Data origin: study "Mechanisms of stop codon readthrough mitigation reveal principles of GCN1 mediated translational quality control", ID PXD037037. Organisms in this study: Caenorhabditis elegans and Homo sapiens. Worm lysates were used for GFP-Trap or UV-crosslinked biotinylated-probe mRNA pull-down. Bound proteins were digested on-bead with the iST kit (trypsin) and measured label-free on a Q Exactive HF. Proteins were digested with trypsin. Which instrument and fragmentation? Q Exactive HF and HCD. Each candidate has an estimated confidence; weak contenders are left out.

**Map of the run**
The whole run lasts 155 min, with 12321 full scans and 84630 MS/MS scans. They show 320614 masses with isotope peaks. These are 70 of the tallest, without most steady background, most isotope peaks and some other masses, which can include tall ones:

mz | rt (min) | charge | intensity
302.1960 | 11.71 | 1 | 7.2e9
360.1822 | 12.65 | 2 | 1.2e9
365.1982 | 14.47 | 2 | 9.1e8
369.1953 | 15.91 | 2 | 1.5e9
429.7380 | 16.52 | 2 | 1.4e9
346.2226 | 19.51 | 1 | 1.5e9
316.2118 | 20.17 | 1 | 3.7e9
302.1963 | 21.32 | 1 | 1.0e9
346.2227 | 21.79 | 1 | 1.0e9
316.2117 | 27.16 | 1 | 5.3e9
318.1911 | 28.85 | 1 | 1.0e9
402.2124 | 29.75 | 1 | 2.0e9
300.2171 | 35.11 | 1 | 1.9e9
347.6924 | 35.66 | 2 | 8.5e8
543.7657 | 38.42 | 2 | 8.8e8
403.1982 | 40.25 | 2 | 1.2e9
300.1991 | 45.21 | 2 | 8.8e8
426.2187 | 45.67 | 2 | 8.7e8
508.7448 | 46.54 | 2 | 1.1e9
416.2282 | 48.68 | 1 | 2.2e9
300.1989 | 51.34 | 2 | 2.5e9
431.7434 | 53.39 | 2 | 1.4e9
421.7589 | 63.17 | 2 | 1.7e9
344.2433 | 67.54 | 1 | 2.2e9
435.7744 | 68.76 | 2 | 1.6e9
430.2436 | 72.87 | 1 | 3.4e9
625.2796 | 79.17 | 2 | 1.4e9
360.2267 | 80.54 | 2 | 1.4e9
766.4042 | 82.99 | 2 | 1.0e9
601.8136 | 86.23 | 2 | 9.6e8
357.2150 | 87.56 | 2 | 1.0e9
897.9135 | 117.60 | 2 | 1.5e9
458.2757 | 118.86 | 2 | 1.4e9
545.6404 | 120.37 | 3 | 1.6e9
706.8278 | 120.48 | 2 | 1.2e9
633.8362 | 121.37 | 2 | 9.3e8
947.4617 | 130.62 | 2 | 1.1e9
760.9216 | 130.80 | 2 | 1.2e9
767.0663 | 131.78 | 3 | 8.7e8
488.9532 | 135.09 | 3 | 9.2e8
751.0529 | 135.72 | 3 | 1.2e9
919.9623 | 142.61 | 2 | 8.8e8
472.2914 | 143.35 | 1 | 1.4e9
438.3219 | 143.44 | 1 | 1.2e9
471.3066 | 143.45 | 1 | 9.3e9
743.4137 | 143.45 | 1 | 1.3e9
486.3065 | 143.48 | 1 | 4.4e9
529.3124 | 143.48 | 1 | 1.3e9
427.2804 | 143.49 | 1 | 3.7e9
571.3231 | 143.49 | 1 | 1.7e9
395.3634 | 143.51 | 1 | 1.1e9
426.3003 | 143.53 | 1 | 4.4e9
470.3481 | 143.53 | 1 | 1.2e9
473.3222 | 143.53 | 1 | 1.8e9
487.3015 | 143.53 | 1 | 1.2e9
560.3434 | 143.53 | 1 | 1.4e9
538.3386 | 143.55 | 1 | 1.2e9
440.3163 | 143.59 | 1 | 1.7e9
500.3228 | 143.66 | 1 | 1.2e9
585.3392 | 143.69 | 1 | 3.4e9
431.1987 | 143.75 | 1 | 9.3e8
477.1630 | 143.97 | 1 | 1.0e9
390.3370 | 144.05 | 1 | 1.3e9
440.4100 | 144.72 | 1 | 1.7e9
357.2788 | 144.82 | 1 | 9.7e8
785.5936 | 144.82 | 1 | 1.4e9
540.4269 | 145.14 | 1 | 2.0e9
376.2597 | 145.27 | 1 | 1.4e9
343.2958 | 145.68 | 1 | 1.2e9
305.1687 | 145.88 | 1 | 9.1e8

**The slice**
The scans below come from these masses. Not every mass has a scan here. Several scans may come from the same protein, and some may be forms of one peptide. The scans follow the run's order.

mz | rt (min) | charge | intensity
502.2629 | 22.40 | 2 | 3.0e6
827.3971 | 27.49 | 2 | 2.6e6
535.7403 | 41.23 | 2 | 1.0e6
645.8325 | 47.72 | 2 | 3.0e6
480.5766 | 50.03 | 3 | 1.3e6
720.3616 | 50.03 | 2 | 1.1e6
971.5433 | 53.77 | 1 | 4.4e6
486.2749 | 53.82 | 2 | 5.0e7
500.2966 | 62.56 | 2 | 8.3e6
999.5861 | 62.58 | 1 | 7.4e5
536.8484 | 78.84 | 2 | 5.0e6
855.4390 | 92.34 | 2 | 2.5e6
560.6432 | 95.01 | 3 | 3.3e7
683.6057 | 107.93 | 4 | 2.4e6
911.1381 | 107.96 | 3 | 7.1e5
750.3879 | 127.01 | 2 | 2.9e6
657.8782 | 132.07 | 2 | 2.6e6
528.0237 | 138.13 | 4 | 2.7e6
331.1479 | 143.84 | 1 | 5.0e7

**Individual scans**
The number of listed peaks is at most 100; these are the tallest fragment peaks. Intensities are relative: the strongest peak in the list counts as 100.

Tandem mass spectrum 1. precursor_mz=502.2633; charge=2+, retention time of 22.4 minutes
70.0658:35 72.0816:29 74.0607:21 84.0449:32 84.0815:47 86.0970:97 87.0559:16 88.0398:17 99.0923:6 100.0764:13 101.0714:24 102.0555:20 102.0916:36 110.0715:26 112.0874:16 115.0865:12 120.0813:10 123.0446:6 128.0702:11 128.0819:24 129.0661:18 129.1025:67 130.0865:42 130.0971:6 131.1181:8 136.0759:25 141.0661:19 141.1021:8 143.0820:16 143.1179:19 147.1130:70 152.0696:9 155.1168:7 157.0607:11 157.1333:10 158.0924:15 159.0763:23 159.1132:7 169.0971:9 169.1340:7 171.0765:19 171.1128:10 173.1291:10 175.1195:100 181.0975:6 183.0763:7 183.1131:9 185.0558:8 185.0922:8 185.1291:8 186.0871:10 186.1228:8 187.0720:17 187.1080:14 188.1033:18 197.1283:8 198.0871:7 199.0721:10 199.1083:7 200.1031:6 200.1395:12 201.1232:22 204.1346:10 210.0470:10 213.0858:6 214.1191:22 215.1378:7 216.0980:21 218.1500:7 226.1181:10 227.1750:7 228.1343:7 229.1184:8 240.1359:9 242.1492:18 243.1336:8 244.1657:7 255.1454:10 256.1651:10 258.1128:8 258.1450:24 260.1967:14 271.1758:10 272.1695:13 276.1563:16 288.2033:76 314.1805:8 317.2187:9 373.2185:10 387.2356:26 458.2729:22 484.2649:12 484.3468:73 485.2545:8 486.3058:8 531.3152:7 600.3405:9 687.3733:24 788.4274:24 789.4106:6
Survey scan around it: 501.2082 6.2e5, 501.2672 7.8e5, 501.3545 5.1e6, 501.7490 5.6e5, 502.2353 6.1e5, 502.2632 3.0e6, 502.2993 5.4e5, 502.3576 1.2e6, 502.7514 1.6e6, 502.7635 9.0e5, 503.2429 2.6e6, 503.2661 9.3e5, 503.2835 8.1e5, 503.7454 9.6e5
Best candidate: NTTSNITPR
Confidence: 99%
Other contenders: n/a
From: Cell division cycle protein 27 homolog (mat-1, Q9N593)
Assigned peaks: 175.1195 (y1), 272.1695 (y2), 373.2185 (y3), 486.3058 (y4), 600.3405 (y5), 687.3733 (y6), 788.4274 (y7), 216.0980 (b2), 158.0924 (y1-NH3), 255.1454 (y2-NH3), 198.0871 (b2-H2O), 199.0721 (b2-NH3), 87.0559 (a1), 188.1033 (a2), 70.0658 (immonium P), 74.0607 (immonium T), 86.0970 (immonium L/I), 112.0874 (immonium R-NH3)

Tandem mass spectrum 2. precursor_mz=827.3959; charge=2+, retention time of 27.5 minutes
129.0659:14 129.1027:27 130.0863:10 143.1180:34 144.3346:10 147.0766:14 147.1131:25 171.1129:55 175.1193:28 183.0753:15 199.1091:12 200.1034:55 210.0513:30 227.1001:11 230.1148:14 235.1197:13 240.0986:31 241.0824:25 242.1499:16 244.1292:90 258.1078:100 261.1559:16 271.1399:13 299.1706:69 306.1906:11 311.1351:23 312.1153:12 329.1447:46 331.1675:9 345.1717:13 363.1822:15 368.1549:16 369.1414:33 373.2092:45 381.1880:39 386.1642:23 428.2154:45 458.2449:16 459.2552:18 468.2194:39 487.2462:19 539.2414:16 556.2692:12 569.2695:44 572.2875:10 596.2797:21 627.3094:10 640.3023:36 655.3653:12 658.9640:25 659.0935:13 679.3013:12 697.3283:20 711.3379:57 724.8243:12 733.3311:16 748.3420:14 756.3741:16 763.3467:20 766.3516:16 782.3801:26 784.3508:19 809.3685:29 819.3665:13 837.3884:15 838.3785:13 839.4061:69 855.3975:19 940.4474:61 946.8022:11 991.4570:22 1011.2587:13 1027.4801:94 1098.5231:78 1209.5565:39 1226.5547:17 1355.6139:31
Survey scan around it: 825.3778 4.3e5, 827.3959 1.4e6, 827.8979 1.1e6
Best candidate: VAQEQASTGAAATSHPQ
Confidence: 99%
Other contenders: n/a
From: Small ribosomal subunit protein bS16m (mrps-16, Q10129)
Assigned peaks: 147.0766 (y1), 244.1292 (y2), 381.1880 (y3), 468.2194 (y4), 569.2695 (y5), 640.3023 (y6), 711.3379 (y7), 782.3801 (y8), 839.4061 (y9), 940.4474 (y10), 1027.4801 (y11), 1098.5231 (y12), 1355.6139 (y14), 171.1129 (b2), 299.1706 (b3), 428.2154 (b4), 556.2692 (b5), 627.3094 (b6), 129.0659 (y1-H2O), 227.1001 (y2-NH3), 1209.5565 (y13-NH3), 733.3311 (y15-H2O^2), 539.2414 (b5-NH3), 855.3975 (b9-NH3), 143.1180 (a2), 200.1034 (int. AQ), 230.1148 (int. TGA), 235.1197 (int. HP), 240.0986 (int. QE-H2O), 258.1078 (int. QE), 271.1399 (int. GAAA), 311.1351 (int. AQE-H2O), 329.1447 (int. AQE), 368.1549 (int. QEQ-H2O), 386.1642 (int. QEQ)

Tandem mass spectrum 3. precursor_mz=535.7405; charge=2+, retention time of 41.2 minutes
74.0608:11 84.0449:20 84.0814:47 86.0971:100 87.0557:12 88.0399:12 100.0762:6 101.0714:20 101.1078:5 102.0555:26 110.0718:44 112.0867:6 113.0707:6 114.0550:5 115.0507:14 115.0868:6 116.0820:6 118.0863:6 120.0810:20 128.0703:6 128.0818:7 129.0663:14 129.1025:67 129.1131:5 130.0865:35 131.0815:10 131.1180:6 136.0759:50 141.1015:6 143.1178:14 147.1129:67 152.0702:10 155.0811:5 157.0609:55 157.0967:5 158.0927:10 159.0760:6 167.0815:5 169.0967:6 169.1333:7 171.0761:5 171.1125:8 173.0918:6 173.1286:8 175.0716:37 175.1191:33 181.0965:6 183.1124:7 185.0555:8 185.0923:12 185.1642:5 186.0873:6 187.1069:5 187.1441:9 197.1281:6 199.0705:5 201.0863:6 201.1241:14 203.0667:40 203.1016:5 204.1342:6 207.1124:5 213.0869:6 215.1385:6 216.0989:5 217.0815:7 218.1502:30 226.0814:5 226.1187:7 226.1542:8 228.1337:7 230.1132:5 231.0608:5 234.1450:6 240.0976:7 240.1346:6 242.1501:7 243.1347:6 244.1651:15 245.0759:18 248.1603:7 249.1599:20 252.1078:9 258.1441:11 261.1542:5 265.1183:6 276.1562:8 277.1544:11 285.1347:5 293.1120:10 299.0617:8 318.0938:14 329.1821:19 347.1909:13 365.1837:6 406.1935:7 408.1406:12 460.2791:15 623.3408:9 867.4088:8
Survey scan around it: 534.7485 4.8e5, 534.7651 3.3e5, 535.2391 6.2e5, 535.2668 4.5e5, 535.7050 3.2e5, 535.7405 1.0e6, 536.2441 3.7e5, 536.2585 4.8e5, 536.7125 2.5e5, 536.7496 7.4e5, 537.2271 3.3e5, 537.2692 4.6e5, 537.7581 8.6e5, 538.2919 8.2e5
Best candidate: SDDEYLEAK selected as M+1
Confidence: 99%
Other contenders: n/a
From: mRNA cap guanine-N(7) methyltransferase (tag-72, Q9XVS1)
Assigned peaks: 147.1129 (y1), 218.1502 (y2), 347.1909 (y3), 460.2791 (y4), 623.3408 (y5), 867.4088 (y7), 203.0667 (b2), 318.0938 (b3), 129.1025 (y1-H2O), 130.0865 (y1-NH3), 201.1241 (y2-NH3), 329.1821 (y3-H2O), 185.0555 (b2-H2O), 175.0716 (a2), 408.1406 (int. DEY), 84.0449 (immonium E-H2O), 84.0814 (immonium K-NH3), 86.0971 (immonium L/I), 88.0399 (immonium D), 101.1078 (immonium K), 102.0555 (immonium E), 136.0759 (immonium Y)

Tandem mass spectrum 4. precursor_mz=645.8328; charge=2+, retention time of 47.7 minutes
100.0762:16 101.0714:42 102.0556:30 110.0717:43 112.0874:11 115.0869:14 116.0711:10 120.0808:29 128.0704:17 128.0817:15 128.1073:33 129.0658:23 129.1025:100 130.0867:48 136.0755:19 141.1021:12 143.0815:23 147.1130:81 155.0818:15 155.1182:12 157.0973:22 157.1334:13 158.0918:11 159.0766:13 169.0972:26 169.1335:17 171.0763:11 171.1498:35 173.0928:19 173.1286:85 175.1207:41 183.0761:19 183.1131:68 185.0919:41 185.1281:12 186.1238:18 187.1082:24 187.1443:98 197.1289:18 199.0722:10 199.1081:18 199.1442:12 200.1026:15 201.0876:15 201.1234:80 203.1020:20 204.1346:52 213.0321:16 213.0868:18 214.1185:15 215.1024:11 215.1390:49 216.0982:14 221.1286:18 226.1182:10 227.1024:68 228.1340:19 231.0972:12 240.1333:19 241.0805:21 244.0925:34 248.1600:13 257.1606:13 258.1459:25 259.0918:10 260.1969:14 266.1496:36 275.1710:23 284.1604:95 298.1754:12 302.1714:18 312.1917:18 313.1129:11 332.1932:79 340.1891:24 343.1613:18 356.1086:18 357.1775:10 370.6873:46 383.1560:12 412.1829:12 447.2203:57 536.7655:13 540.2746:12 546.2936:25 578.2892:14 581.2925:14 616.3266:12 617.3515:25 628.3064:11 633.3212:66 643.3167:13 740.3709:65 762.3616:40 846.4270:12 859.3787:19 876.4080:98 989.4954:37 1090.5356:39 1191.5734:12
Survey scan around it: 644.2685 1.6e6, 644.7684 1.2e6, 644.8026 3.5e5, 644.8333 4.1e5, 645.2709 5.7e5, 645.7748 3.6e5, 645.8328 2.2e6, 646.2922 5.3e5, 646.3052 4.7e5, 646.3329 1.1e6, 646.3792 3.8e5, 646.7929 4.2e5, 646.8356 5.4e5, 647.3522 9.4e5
Best candidate: VTTLNESVDGAGK
Confidence: 99%
Other contenders: n/a
From: PITH domain-containing protein ZK353.9 (ZK353.9, Q95ZI6)
Assigned peaks: 147.1130 (y1), 204.1346 (y2), 275.1710 (y3), 332.1932 (y4), 447.2203 (y5), 546.2936 (y6), 633.3212 (y7), 762.3616 (y8), 876.4080 (y9), 989.4954 (y10), 1090.5356 (y11), 201.1234 (b2), 302.1714 (b3), 129.1025 (y1-H2O), 130.0867 (y1-NH3), 186.1238 (y2-H2O), 187.1082 (y2-NH3), 257.1606 (y3-H2O), 258.1459 (y3-NH3), 859.3787 (y9-NH3), 536.7655 (y11-H2O^2), 183.1131 (b2-H2O), 284.1604 (b3-H2O), 173.1286 (a2), 244.0925 (int. DGA), 343.1613 (int. VDGA), 357.1775 (int. LNE), 102.0556 (immonium E)

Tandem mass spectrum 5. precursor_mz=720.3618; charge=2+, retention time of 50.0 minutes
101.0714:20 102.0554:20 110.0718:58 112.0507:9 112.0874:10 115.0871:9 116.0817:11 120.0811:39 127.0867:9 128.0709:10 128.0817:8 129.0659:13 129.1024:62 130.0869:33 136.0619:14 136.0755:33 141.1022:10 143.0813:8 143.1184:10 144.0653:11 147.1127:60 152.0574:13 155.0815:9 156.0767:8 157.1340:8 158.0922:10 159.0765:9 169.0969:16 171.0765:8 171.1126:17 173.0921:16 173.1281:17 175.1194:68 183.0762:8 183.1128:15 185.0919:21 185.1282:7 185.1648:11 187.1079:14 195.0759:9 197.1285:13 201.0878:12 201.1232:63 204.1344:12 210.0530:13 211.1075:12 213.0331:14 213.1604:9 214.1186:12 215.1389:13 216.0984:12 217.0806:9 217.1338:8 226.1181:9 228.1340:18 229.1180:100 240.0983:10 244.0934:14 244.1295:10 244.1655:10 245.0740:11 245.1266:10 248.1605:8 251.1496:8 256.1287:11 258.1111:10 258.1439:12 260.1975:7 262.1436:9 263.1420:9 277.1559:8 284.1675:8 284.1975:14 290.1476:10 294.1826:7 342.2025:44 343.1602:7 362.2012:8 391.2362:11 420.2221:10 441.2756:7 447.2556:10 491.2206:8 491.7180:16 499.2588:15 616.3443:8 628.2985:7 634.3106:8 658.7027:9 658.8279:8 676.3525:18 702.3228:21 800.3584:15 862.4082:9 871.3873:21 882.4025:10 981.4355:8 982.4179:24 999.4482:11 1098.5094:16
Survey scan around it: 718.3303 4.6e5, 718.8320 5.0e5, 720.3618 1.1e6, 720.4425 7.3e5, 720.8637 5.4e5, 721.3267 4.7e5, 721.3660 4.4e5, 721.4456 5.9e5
Best candidate: DLLVQAGDEHNTK
Confidence: 99%
Other contenders: n/a
From: Pre-rRNA-processing protein pro-1 (pro-1, Q22006)
Assigned peaks: 147.1127 (y1), 248.1605 (y2), 362.2012 (y3), 499.2588 (y4), 628.2985 (y5), 800.3584 (y7), 871.3873 (y8), 999.4482 (y9), 1098.5094 (y10), 229.1180 (b2), 342.2025 (b3), 441.2756 (b4), 129.1024 (y1-H2O), 130.0869 (y1-NH3), 981.4355 (y9-H2O), 982.4179 (y9-NH3), 491.2206 (y9-H2O^2), 491.7180 (y9-NH3^2), 211.1075 (b2-H2O), 201.1232 (a2), 244.0934 (int. AGD), 101.0714 (immonium Q), 102.0554 (immonium E), 110.0718 (immonium H)

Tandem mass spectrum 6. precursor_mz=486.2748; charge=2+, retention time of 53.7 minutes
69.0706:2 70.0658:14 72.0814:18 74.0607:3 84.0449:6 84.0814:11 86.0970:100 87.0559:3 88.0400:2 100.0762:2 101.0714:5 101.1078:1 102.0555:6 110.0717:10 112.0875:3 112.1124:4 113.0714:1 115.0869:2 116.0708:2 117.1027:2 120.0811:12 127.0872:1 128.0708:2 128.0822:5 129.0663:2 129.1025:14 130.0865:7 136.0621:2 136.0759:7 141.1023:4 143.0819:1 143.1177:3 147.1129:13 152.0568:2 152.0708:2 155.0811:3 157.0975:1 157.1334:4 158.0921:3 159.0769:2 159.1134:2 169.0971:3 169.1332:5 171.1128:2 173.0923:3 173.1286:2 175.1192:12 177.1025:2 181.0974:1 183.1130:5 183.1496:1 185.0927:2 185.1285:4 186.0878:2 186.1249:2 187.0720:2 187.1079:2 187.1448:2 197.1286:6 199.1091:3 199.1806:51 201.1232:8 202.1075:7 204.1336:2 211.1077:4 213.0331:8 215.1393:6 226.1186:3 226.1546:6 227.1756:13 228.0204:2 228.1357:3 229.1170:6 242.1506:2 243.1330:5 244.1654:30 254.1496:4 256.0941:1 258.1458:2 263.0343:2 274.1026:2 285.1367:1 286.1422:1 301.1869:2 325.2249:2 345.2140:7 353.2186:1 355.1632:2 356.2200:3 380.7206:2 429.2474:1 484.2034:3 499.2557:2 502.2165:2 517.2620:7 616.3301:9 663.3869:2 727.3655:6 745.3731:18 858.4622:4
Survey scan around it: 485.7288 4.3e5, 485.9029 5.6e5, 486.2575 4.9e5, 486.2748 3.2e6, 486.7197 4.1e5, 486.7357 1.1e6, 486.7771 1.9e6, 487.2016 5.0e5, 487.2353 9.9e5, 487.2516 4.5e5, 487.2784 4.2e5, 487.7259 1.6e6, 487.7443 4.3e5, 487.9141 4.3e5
Best candidate: IIEVGDTPK
Confidence: 99%
Other contenders: n/a
From: Translocon Sec61/SecY plug domain-containing protein (sec-61.a, O18239) (or a close relative)
Assigned peaks: 147.1129 (y1), 244.1654 (y2), 345.2140 (y3), 517.2620 (y5), 616.3301 (y6), 745.3731 (y7), 858.4622 (y8), 227.1756 (b2), 356.2200 (b3), 129.1025 (y1-H2O), 130.0865 (y1-NH3), 226.1546 (y2-H2O), 499.2557 (y5-H2O), 727.3655 (y7-H2O), 199.1806 (a2), 157.0975 (int. VG), 171.1128 (int. TP-CO), 181.0974 (int. TP-H2O), 199.1091 (int. TP), 201.1232 (int. EV-CO), 211.1077 (int. EV-H2O), 215.1393 (int. IE-CO), 229.1170 (int. EV), 243.1330 (int. IE), 256.0941 (int. GDT-H2O), 274.1026 (int. GDT), 286.1422 (int. EVG), 70.0658 (immonium P), 72.0814 (immonium V), 74.0607 (immonium T), 84.0449 (immonium E-H2O), 84.0814 (immonium K-NH3), 86.0970 (immonium L/I), 88.0400 (immonium D), 101.1078 (immonium K), 102.0555 (immonium E)

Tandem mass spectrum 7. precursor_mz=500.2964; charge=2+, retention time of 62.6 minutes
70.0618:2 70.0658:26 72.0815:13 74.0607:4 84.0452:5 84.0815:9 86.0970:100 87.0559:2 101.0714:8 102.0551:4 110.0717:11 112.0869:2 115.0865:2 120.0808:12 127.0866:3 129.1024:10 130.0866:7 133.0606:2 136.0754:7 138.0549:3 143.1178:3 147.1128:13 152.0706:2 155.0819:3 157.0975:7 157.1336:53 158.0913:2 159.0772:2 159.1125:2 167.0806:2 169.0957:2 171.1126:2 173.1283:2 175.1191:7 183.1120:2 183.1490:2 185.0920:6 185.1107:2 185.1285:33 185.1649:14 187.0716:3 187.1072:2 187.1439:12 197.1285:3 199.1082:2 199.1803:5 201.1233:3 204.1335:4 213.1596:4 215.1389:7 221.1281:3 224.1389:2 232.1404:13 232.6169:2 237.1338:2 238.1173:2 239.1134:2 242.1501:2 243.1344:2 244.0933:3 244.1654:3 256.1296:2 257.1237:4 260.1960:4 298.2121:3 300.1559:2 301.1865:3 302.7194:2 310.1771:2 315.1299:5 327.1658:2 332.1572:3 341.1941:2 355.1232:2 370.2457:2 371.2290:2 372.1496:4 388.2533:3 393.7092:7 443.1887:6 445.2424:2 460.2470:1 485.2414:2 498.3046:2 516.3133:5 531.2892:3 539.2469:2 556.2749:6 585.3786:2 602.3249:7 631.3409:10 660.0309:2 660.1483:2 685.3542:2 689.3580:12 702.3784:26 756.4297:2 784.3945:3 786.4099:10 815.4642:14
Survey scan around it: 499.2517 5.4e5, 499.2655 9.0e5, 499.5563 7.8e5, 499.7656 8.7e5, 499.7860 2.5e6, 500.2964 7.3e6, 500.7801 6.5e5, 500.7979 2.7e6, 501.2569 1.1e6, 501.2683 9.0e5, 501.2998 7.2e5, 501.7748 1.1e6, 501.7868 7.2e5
Best candidate: ALIADQQLK
Confidence: 99%
Other contenders: n/a
From: Small ribosomal subunit protein bS16m (mrps-16, Q10129)
Assigned peaks: 147.1128 (y1), 260.1960 (y2), 388.2533 (y3), 516.3133 (y4), 631.3409 (y5), 702.3784 (y6), 815.4642 (y7), 185.1285 (b2), 298.2121 (b3), 129.1024 (y1-H2O), 130.0866 (y1-NH3), 370.2457 (y3-H2O), 371.2290 (y3-NH3), 498.3046 (y4-H2O), 685.3542 (y6-NH3), 157.1336 (a2), 159.0772 (int. AD-CO), 187.0716 (int. AD), 242.1501 (int. QL), 244.0933 (int. DQ), 257.1237 (int. QQ), 300.1559 (int. IAD), 315.1299 (int. ADQ), 372.1496 (int. DQQ), 443.1887 (int. ADQQ), 84.0452 (immonium Q-NH3), 84.0815 (immonium K-NH3), 86.0970 (immonium L/I), 101.0714 (immonium Q)

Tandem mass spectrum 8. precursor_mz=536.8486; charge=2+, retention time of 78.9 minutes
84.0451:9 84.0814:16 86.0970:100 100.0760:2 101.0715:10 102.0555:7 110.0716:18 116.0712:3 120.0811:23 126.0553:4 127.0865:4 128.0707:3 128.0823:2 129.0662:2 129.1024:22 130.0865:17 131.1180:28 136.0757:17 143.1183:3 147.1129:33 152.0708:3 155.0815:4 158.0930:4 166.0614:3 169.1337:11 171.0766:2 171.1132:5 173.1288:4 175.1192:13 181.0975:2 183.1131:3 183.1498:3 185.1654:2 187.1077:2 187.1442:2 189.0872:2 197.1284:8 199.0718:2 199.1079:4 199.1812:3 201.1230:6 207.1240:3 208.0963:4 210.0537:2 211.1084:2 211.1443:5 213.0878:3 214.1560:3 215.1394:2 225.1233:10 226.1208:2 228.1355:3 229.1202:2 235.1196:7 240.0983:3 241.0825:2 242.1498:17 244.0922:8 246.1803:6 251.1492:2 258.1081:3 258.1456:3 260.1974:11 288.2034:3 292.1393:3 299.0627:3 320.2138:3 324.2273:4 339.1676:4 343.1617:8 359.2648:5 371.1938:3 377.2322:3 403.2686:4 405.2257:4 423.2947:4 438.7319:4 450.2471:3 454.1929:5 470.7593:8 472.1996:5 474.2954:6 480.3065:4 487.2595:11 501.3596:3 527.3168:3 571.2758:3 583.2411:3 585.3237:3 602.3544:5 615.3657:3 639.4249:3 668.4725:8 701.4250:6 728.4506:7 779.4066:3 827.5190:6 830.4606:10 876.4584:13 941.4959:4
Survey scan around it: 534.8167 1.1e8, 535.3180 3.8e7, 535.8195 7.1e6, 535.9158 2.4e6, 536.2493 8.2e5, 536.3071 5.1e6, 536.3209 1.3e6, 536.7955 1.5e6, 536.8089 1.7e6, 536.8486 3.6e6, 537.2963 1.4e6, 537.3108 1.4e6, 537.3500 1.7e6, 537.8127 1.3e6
Best candidate: LGPHPLIVVK
Confidence: 99%
Other contenders: n/a
From: PHB domain-containing protein (CELE_T01C8.2, Q22065)
Assigned peaks: 147.1129 (y1), 246.1803 (y2), 668.4725 (y6), 403.2686 (y7^2), 480.3065 (y9^2), 171.1132 (b2), 405.2257 (b4), 615.3657 (b6), 728.4506 (b7), 827.5190 (b8), 129.1024 (y1-H2O), 130.0865 (y1-NH3), 143.1183 (a2), 377.2322 (a4), 292.1393 (int. GPH), 324.2273 (int. PLI), 423.2947 (int. PLIV), 84.0814 (immonium K-NH3), 86.0970 (immonium L/I), 110.0716 (immonium H)

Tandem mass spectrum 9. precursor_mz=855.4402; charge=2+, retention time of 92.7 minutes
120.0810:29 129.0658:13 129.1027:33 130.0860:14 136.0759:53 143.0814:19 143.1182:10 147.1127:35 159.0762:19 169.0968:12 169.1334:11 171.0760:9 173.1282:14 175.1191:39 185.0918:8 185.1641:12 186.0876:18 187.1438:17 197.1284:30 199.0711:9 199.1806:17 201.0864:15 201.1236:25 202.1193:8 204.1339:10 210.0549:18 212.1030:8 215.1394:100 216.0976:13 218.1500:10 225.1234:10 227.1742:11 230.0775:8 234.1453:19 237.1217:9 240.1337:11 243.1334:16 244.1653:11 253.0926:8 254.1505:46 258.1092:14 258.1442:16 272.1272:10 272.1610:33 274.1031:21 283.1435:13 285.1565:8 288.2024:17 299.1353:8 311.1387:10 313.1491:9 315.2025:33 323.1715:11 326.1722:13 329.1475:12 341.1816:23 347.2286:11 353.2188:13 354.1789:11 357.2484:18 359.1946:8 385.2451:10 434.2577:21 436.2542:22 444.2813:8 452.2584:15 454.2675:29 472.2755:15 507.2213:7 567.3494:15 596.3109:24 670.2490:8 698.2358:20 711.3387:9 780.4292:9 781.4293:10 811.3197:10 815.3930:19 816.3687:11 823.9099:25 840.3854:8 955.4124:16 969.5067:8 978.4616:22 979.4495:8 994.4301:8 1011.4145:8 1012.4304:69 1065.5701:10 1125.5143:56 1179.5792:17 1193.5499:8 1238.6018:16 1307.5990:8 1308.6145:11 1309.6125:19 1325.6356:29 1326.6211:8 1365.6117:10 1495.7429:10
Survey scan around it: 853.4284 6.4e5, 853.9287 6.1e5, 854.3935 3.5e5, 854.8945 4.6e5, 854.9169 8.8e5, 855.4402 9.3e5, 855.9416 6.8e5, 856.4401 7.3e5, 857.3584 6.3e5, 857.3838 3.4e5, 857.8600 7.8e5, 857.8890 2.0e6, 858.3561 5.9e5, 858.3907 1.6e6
Best candidate: LTGLSIIGDEDGSHPAK
Confidence: 99%
Other contenders: n/a
From: PITH domain-containing protein ZK353.9 (ZK353.9, Q95ZI6)
Assigned peaks: 147.1127 (y1), 218.1500 (y2), 315.2025 (y3), 452.2584 (y4), 596.3109 (y6), 711.3387 (y7), 840.3854 (y8), 955.4124 (y9), 1012.4304 (y10), 1125.5143 (y11), 1238.6018 (y12), 1325.6356 (y13), 1495.7429 (y15), 215.1394 (b2), 272.1610 (b3), 385.2451 (b4), 472.2755 (b5), 129.1027 (y1-H2O), 130.0860 (y1-NH3), 201.1236 (y2-NH3), 994.4301 (y10-H2O), 1308.6145 (y13-NH3), 197.1284 (b2-H2O), 254.1505 (b3-H2O), 454.2675 (b5-H2O), 567.3494 (b6-H2O), 187.1438 (a2), 244.1653 (a3), 357.2484 (a4), 444.2813 (a5), 159.0762 (int. TG), 169.0968 (int. PA), 199.1806 (int. II-CO), 227.1742 (int. II), 240.1337 (int. GLS-H2O), 258.1442 (int. GLS), 359.1946 (int. TGLS)

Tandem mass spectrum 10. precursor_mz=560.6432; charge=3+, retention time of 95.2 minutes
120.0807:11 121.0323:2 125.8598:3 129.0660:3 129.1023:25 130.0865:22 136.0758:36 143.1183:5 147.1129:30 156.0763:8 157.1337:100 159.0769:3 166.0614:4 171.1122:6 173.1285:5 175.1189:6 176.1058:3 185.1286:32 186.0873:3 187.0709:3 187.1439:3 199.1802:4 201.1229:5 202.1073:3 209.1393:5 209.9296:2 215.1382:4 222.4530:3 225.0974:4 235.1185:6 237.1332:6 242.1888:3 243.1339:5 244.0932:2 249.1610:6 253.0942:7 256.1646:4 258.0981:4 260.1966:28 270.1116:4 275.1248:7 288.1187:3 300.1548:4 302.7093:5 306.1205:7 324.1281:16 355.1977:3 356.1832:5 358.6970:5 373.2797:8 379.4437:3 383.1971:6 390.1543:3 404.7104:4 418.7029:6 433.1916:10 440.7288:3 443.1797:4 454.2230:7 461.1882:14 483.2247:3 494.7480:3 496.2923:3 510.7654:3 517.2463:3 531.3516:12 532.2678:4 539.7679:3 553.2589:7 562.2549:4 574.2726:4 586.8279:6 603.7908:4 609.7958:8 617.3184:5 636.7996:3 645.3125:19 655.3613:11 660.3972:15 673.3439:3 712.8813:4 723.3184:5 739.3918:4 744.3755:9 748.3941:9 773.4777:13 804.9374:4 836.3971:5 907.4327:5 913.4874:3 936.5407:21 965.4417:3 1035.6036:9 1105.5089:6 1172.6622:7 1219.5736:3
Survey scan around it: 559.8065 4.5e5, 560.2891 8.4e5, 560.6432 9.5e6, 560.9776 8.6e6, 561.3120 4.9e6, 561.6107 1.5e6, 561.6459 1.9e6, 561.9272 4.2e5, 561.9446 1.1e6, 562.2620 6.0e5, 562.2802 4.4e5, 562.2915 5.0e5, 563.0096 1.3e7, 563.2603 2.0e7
Best candidate: unidentified

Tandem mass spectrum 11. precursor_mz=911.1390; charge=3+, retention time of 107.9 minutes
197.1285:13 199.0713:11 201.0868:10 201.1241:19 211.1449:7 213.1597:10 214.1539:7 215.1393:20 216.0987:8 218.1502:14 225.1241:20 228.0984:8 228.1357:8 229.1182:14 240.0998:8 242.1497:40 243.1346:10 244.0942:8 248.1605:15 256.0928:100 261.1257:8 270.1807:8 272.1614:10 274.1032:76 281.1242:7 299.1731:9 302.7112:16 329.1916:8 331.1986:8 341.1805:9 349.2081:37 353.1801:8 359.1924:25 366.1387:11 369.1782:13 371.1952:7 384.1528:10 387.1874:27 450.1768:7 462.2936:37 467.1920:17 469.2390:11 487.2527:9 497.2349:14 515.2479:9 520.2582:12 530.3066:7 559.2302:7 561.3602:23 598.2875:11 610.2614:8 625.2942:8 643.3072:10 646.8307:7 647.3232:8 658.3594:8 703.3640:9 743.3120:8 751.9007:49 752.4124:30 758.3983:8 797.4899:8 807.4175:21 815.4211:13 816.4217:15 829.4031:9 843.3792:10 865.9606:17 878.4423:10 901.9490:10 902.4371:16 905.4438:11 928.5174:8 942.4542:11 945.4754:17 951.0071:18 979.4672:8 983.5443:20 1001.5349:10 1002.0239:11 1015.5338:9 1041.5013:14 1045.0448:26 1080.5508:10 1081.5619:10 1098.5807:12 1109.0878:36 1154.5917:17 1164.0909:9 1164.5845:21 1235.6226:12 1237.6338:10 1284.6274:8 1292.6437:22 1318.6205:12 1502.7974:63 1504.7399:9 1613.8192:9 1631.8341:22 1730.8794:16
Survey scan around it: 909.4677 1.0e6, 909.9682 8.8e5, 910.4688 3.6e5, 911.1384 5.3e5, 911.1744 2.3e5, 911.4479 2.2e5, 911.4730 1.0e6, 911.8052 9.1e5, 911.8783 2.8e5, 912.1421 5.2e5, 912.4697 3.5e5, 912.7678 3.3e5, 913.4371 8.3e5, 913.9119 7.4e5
Best candidate: GSELQGASTGLVEPLGHDGEHVVITTK
Confidence: 99%
Other contenders: n/a
From: Pre-rRNA-processing protein pro-1 (pro-1, Q22006)
Assigned peaks: 248.1605 (y2), 349.2081 (y3), 462.2936 (y4), 561.3602 (y5), 797.4899 (y7), 983.5443 (y9), 1098.5807 (y10), 1235.6226 (y11), 1292.6437 (y12), 646.8307 (y12^2), 703.3640 (y13^2), 1502.7974 (y14), 751.9007 (y14^2), 1631.8341 (y15), 816.4217 (y15^2), 1730.8794 (y16), 865.9606 (y16^2), 951.0071 (y18^2), 1001.5349 (y19^2), 1045.0448 (y20^2), 1080.5508 (y21^2), 1109.0878 (y22^2), 274.1032 (b3), 387.1874 (b4), 515.2479 (b5), 643.3072 (b7), 331.1986 (y3-H2O), 1081.5619 (y10-NH3), 1613.8192 (y15-H2O), 807.4175 (y15-H2O^2), 1164.0909 (y23-H2O^2), 1164.5845 (y23-NH3^2), 256.0928 (b3-H2O), 369.1782 (b4-H2O), 497.2349 (b5-H2O), 625.2942 (b7-H2O), 1284.6274 (b26-NH3^2), 359.1924 (a4), 487.2527 (a5), 905.4438 (precursor-NH3^3), 197.1285 (int. IT-H2O), 201.1241 (int. VE-CO), 211.1449 (int. PL), 213.1597 (int. LV), 214.1539 (int. LQ-CO), 215.1393 (int. IT), 216.0987 (int. GAS), 225.1241 (int. EL-H2O), 229.1182 (int. VE), 242.1497 (int. LQ), 243.1346 (int. EL), 270.1807 (int. GLV), 272.1614 (int. TGL), 299.1731 (int. LQG), 353.1801 (int. ELQ-H2O), 371.1952 (int. ELQ)

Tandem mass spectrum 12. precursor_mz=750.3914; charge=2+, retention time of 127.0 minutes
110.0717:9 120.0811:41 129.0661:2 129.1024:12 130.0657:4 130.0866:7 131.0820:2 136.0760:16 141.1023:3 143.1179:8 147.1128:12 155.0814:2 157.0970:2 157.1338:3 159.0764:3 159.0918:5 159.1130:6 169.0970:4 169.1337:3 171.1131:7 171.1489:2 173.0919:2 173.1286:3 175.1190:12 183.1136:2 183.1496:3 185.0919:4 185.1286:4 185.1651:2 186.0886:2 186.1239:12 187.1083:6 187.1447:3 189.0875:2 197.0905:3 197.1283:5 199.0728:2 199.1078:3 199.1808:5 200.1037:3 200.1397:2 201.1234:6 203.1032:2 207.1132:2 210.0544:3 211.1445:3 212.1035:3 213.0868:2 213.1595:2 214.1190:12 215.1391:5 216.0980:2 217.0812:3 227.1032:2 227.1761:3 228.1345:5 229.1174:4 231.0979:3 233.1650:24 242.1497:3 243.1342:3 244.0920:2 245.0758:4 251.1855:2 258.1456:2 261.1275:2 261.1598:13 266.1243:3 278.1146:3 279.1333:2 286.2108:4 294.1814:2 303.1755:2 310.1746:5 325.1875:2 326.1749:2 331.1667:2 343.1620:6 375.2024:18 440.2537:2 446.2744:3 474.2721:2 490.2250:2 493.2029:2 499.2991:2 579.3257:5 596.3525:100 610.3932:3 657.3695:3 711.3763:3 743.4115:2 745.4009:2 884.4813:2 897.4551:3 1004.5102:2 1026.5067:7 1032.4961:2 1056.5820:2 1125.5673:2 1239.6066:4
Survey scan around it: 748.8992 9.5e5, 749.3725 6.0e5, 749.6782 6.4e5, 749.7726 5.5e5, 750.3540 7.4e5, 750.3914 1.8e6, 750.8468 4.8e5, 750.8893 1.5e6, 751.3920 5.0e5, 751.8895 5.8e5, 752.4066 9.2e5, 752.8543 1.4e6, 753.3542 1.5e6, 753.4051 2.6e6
Best candidate: FINVEWDPPVQR
Confidence: 99%
Other contenders: n/a
From: Netrin receptor unc-40 (unc-40, G5EF96)
Assigned peaks: 175.1190 (y1), 303.1755 (y2), 499.2991 (y4), 596.3525 (y5), 711.3763 (y6), 897.4551 (y7), 1026.5067 (y8), 1125.5673 (y9), 1239.6066 (y10), 261.1598 (b2), 375.2024 (b3), 474.2721 (b4), 579.3257 (y5-NH3), 233.1650 (a2), 446.2744 (a4), 169.1337 (int. PV-CO), 185.0919 (int. DP-CO), 186.1239 (int. NV-CO), 197.1283 (int. PV), 200.1397 (int. IN-CO), 201.1234 (int. VE-CO), 213.0868 (int. DP), 214.1190 (int. NV), 228.1345 (int. IN), 229.1174 (int. VE), 294.1814 (int. PPV), 325.1875 (int. PVQ), 343.1620 (int. NVE), 120.0811 (immonium F), 159.0918 (immonium W)

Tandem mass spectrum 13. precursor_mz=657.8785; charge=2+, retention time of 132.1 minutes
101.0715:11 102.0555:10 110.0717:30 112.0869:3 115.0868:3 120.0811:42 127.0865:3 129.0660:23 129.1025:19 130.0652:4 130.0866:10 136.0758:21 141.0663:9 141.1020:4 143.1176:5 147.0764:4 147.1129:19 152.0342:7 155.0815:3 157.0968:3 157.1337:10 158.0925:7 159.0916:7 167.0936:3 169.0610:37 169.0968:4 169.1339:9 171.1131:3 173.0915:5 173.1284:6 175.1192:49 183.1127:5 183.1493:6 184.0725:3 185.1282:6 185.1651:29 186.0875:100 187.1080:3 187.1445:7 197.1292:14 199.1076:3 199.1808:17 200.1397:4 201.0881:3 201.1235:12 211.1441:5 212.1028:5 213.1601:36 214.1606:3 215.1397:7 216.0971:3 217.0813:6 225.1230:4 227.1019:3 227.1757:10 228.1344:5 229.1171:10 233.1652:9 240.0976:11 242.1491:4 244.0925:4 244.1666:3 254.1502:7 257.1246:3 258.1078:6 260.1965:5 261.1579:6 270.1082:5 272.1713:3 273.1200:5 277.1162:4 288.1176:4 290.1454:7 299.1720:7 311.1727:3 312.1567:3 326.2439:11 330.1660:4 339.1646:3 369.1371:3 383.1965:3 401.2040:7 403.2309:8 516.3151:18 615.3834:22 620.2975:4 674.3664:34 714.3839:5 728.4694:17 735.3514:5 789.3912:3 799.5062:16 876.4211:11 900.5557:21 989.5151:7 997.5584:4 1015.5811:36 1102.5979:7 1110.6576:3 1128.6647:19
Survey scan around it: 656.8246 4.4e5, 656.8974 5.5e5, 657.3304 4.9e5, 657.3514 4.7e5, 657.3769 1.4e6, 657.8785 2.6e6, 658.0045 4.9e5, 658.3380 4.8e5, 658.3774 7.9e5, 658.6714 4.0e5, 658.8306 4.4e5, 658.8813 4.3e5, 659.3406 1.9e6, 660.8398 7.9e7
Best candidate: GQIDTALVLIDR selected as M+1
Confidence: 99%
Other contenders: n/a
From: Cell division cycle protein 27 homolog (mat-1, Q9N593)
Assigned peaks: 175.1192 (y1), 290.1454 (y2), 403.2309 (y3), 516.3151 (y4), 615.3834 (y5), 728.4694 (y6), 799.5062 (y7), 900.5557 (y8), 1015.5811 (y9), 1128.6647 (y10), 186.0875 (b2), 299.1720 (b3), 273.1200 (y2-NH3), 1110.6576 (y10-H2O), 169.0610 (b2-NH3), 158.0925 (a2), 270.1082 (int. DTA-H2O), 288.1176 (int. DTA), 312.1567 (int. IDT-H2O), 326.2439 (int. LVL), 330.1660 (int. IDT), 401.2040 (int. IDTA), 101.0715 (immonium Q), 112.0869 (immonium R-NH3)

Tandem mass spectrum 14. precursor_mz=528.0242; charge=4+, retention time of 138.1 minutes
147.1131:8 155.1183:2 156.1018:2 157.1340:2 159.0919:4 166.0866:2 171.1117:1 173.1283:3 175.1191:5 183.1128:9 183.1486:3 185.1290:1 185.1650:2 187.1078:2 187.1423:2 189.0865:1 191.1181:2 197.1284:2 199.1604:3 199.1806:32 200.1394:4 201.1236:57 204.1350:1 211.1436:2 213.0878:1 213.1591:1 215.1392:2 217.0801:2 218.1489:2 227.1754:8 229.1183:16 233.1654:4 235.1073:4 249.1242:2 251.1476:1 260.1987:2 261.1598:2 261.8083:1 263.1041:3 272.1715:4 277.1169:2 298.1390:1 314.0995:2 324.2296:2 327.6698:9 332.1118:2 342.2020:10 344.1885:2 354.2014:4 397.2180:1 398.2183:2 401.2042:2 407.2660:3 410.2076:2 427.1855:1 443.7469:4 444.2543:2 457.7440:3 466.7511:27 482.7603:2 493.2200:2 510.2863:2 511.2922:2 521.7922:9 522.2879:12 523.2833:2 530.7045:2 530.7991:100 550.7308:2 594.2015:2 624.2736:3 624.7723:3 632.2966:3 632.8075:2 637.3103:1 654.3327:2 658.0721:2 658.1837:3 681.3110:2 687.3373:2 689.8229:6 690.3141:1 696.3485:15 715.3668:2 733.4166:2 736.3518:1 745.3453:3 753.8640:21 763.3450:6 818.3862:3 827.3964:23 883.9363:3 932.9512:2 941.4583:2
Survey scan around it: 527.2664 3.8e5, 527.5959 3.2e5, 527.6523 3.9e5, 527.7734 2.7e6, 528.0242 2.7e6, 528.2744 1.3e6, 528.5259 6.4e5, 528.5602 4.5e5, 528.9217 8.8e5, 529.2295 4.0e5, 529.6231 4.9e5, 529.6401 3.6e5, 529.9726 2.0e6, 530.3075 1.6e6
Best candidate: no confident match

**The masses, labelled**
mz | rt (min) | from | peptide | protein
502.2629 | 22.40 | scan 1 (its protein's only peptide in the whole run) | NTTSNITPR | mat-1 (rests on one peptide)
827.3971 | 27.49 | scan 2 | VAQEQASTGAAATSHPQ | mrps-16
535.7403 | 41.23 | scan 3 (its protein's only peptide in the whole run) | SDDEYLEAK selected as M+1 | tag-72 (rests on one peptide)
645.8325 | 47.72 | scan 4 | VTTLNESVDGAGK | ZK353.9
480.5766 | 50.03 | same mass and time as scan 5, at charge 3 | DLLVQAGDEHNTK | pro-1
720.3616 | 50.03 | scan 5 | DLLVQAGDEHNTK | pro-1
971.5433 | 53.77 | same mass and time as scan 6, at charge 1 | IIEVGDTPK | sec-61.a (or a close relative)
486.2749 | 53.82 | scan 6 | IIEVGDTPK | sec-61.a (or a close relative)
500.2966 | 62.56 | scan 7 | ALIADQQLK | mrps-16
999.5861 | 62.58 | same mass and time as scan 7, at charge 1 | ALIADQQLK | mrps-16
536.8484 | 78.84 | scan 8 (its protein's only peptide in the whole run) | LGPHPLIVVK | PHB domain-containing protein (Q22065) (rests on one peptide)
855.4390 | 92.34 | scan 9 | LTGLSIIGDEDGSHPAK | ZK353.9
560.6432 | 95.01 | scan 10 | unlabelled | -
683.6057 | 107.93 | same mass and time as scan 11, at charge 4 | GSELQGASTGLVEPLGHDGEHVVITTK | pro-1
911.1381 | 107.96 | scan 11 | GSELQGASTGLVEPLGHDGEHVVITTK | pro-1
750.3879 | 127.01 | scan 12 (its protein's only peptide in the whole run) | FINVEWDPPVQR | unc-40 (rests on one peptide)
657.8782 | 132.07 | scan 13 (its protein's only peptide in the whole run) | GQIDTALVLIDR selected as M+1 | mat-1 (rests on one peptide)
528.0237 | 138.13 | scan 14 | unlabelled | -
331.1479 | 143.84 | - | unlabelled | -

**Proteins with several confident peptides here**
- Scans 1 and 13: 2 peptides of Cell division cycle protein 27 homolog (mat-1, Q9N593). These scans cover residues 253-261 and 677-688 of its 788 residues.
- Scans 2 and 7: 2 peptides of Small ribosomal subunit protein bS16m (mrps-16, Q10129). These scans cover residues 112-120 and 131-147 of its 147 residues.
- Scans 4 and 9: 2 peptides of PITH domain-containing protein ZK353.9 (ZK353.9, Q95ZI6). These scans cover residues 37-49 and 85-101 of its 208 residues.
- Scans 5 and 11: 2 peptides of Pre-rRNA-processing protein pro-1 (pro-1, Q22006). These scans cover residues 48-74 and 269-281 of its 529 residues.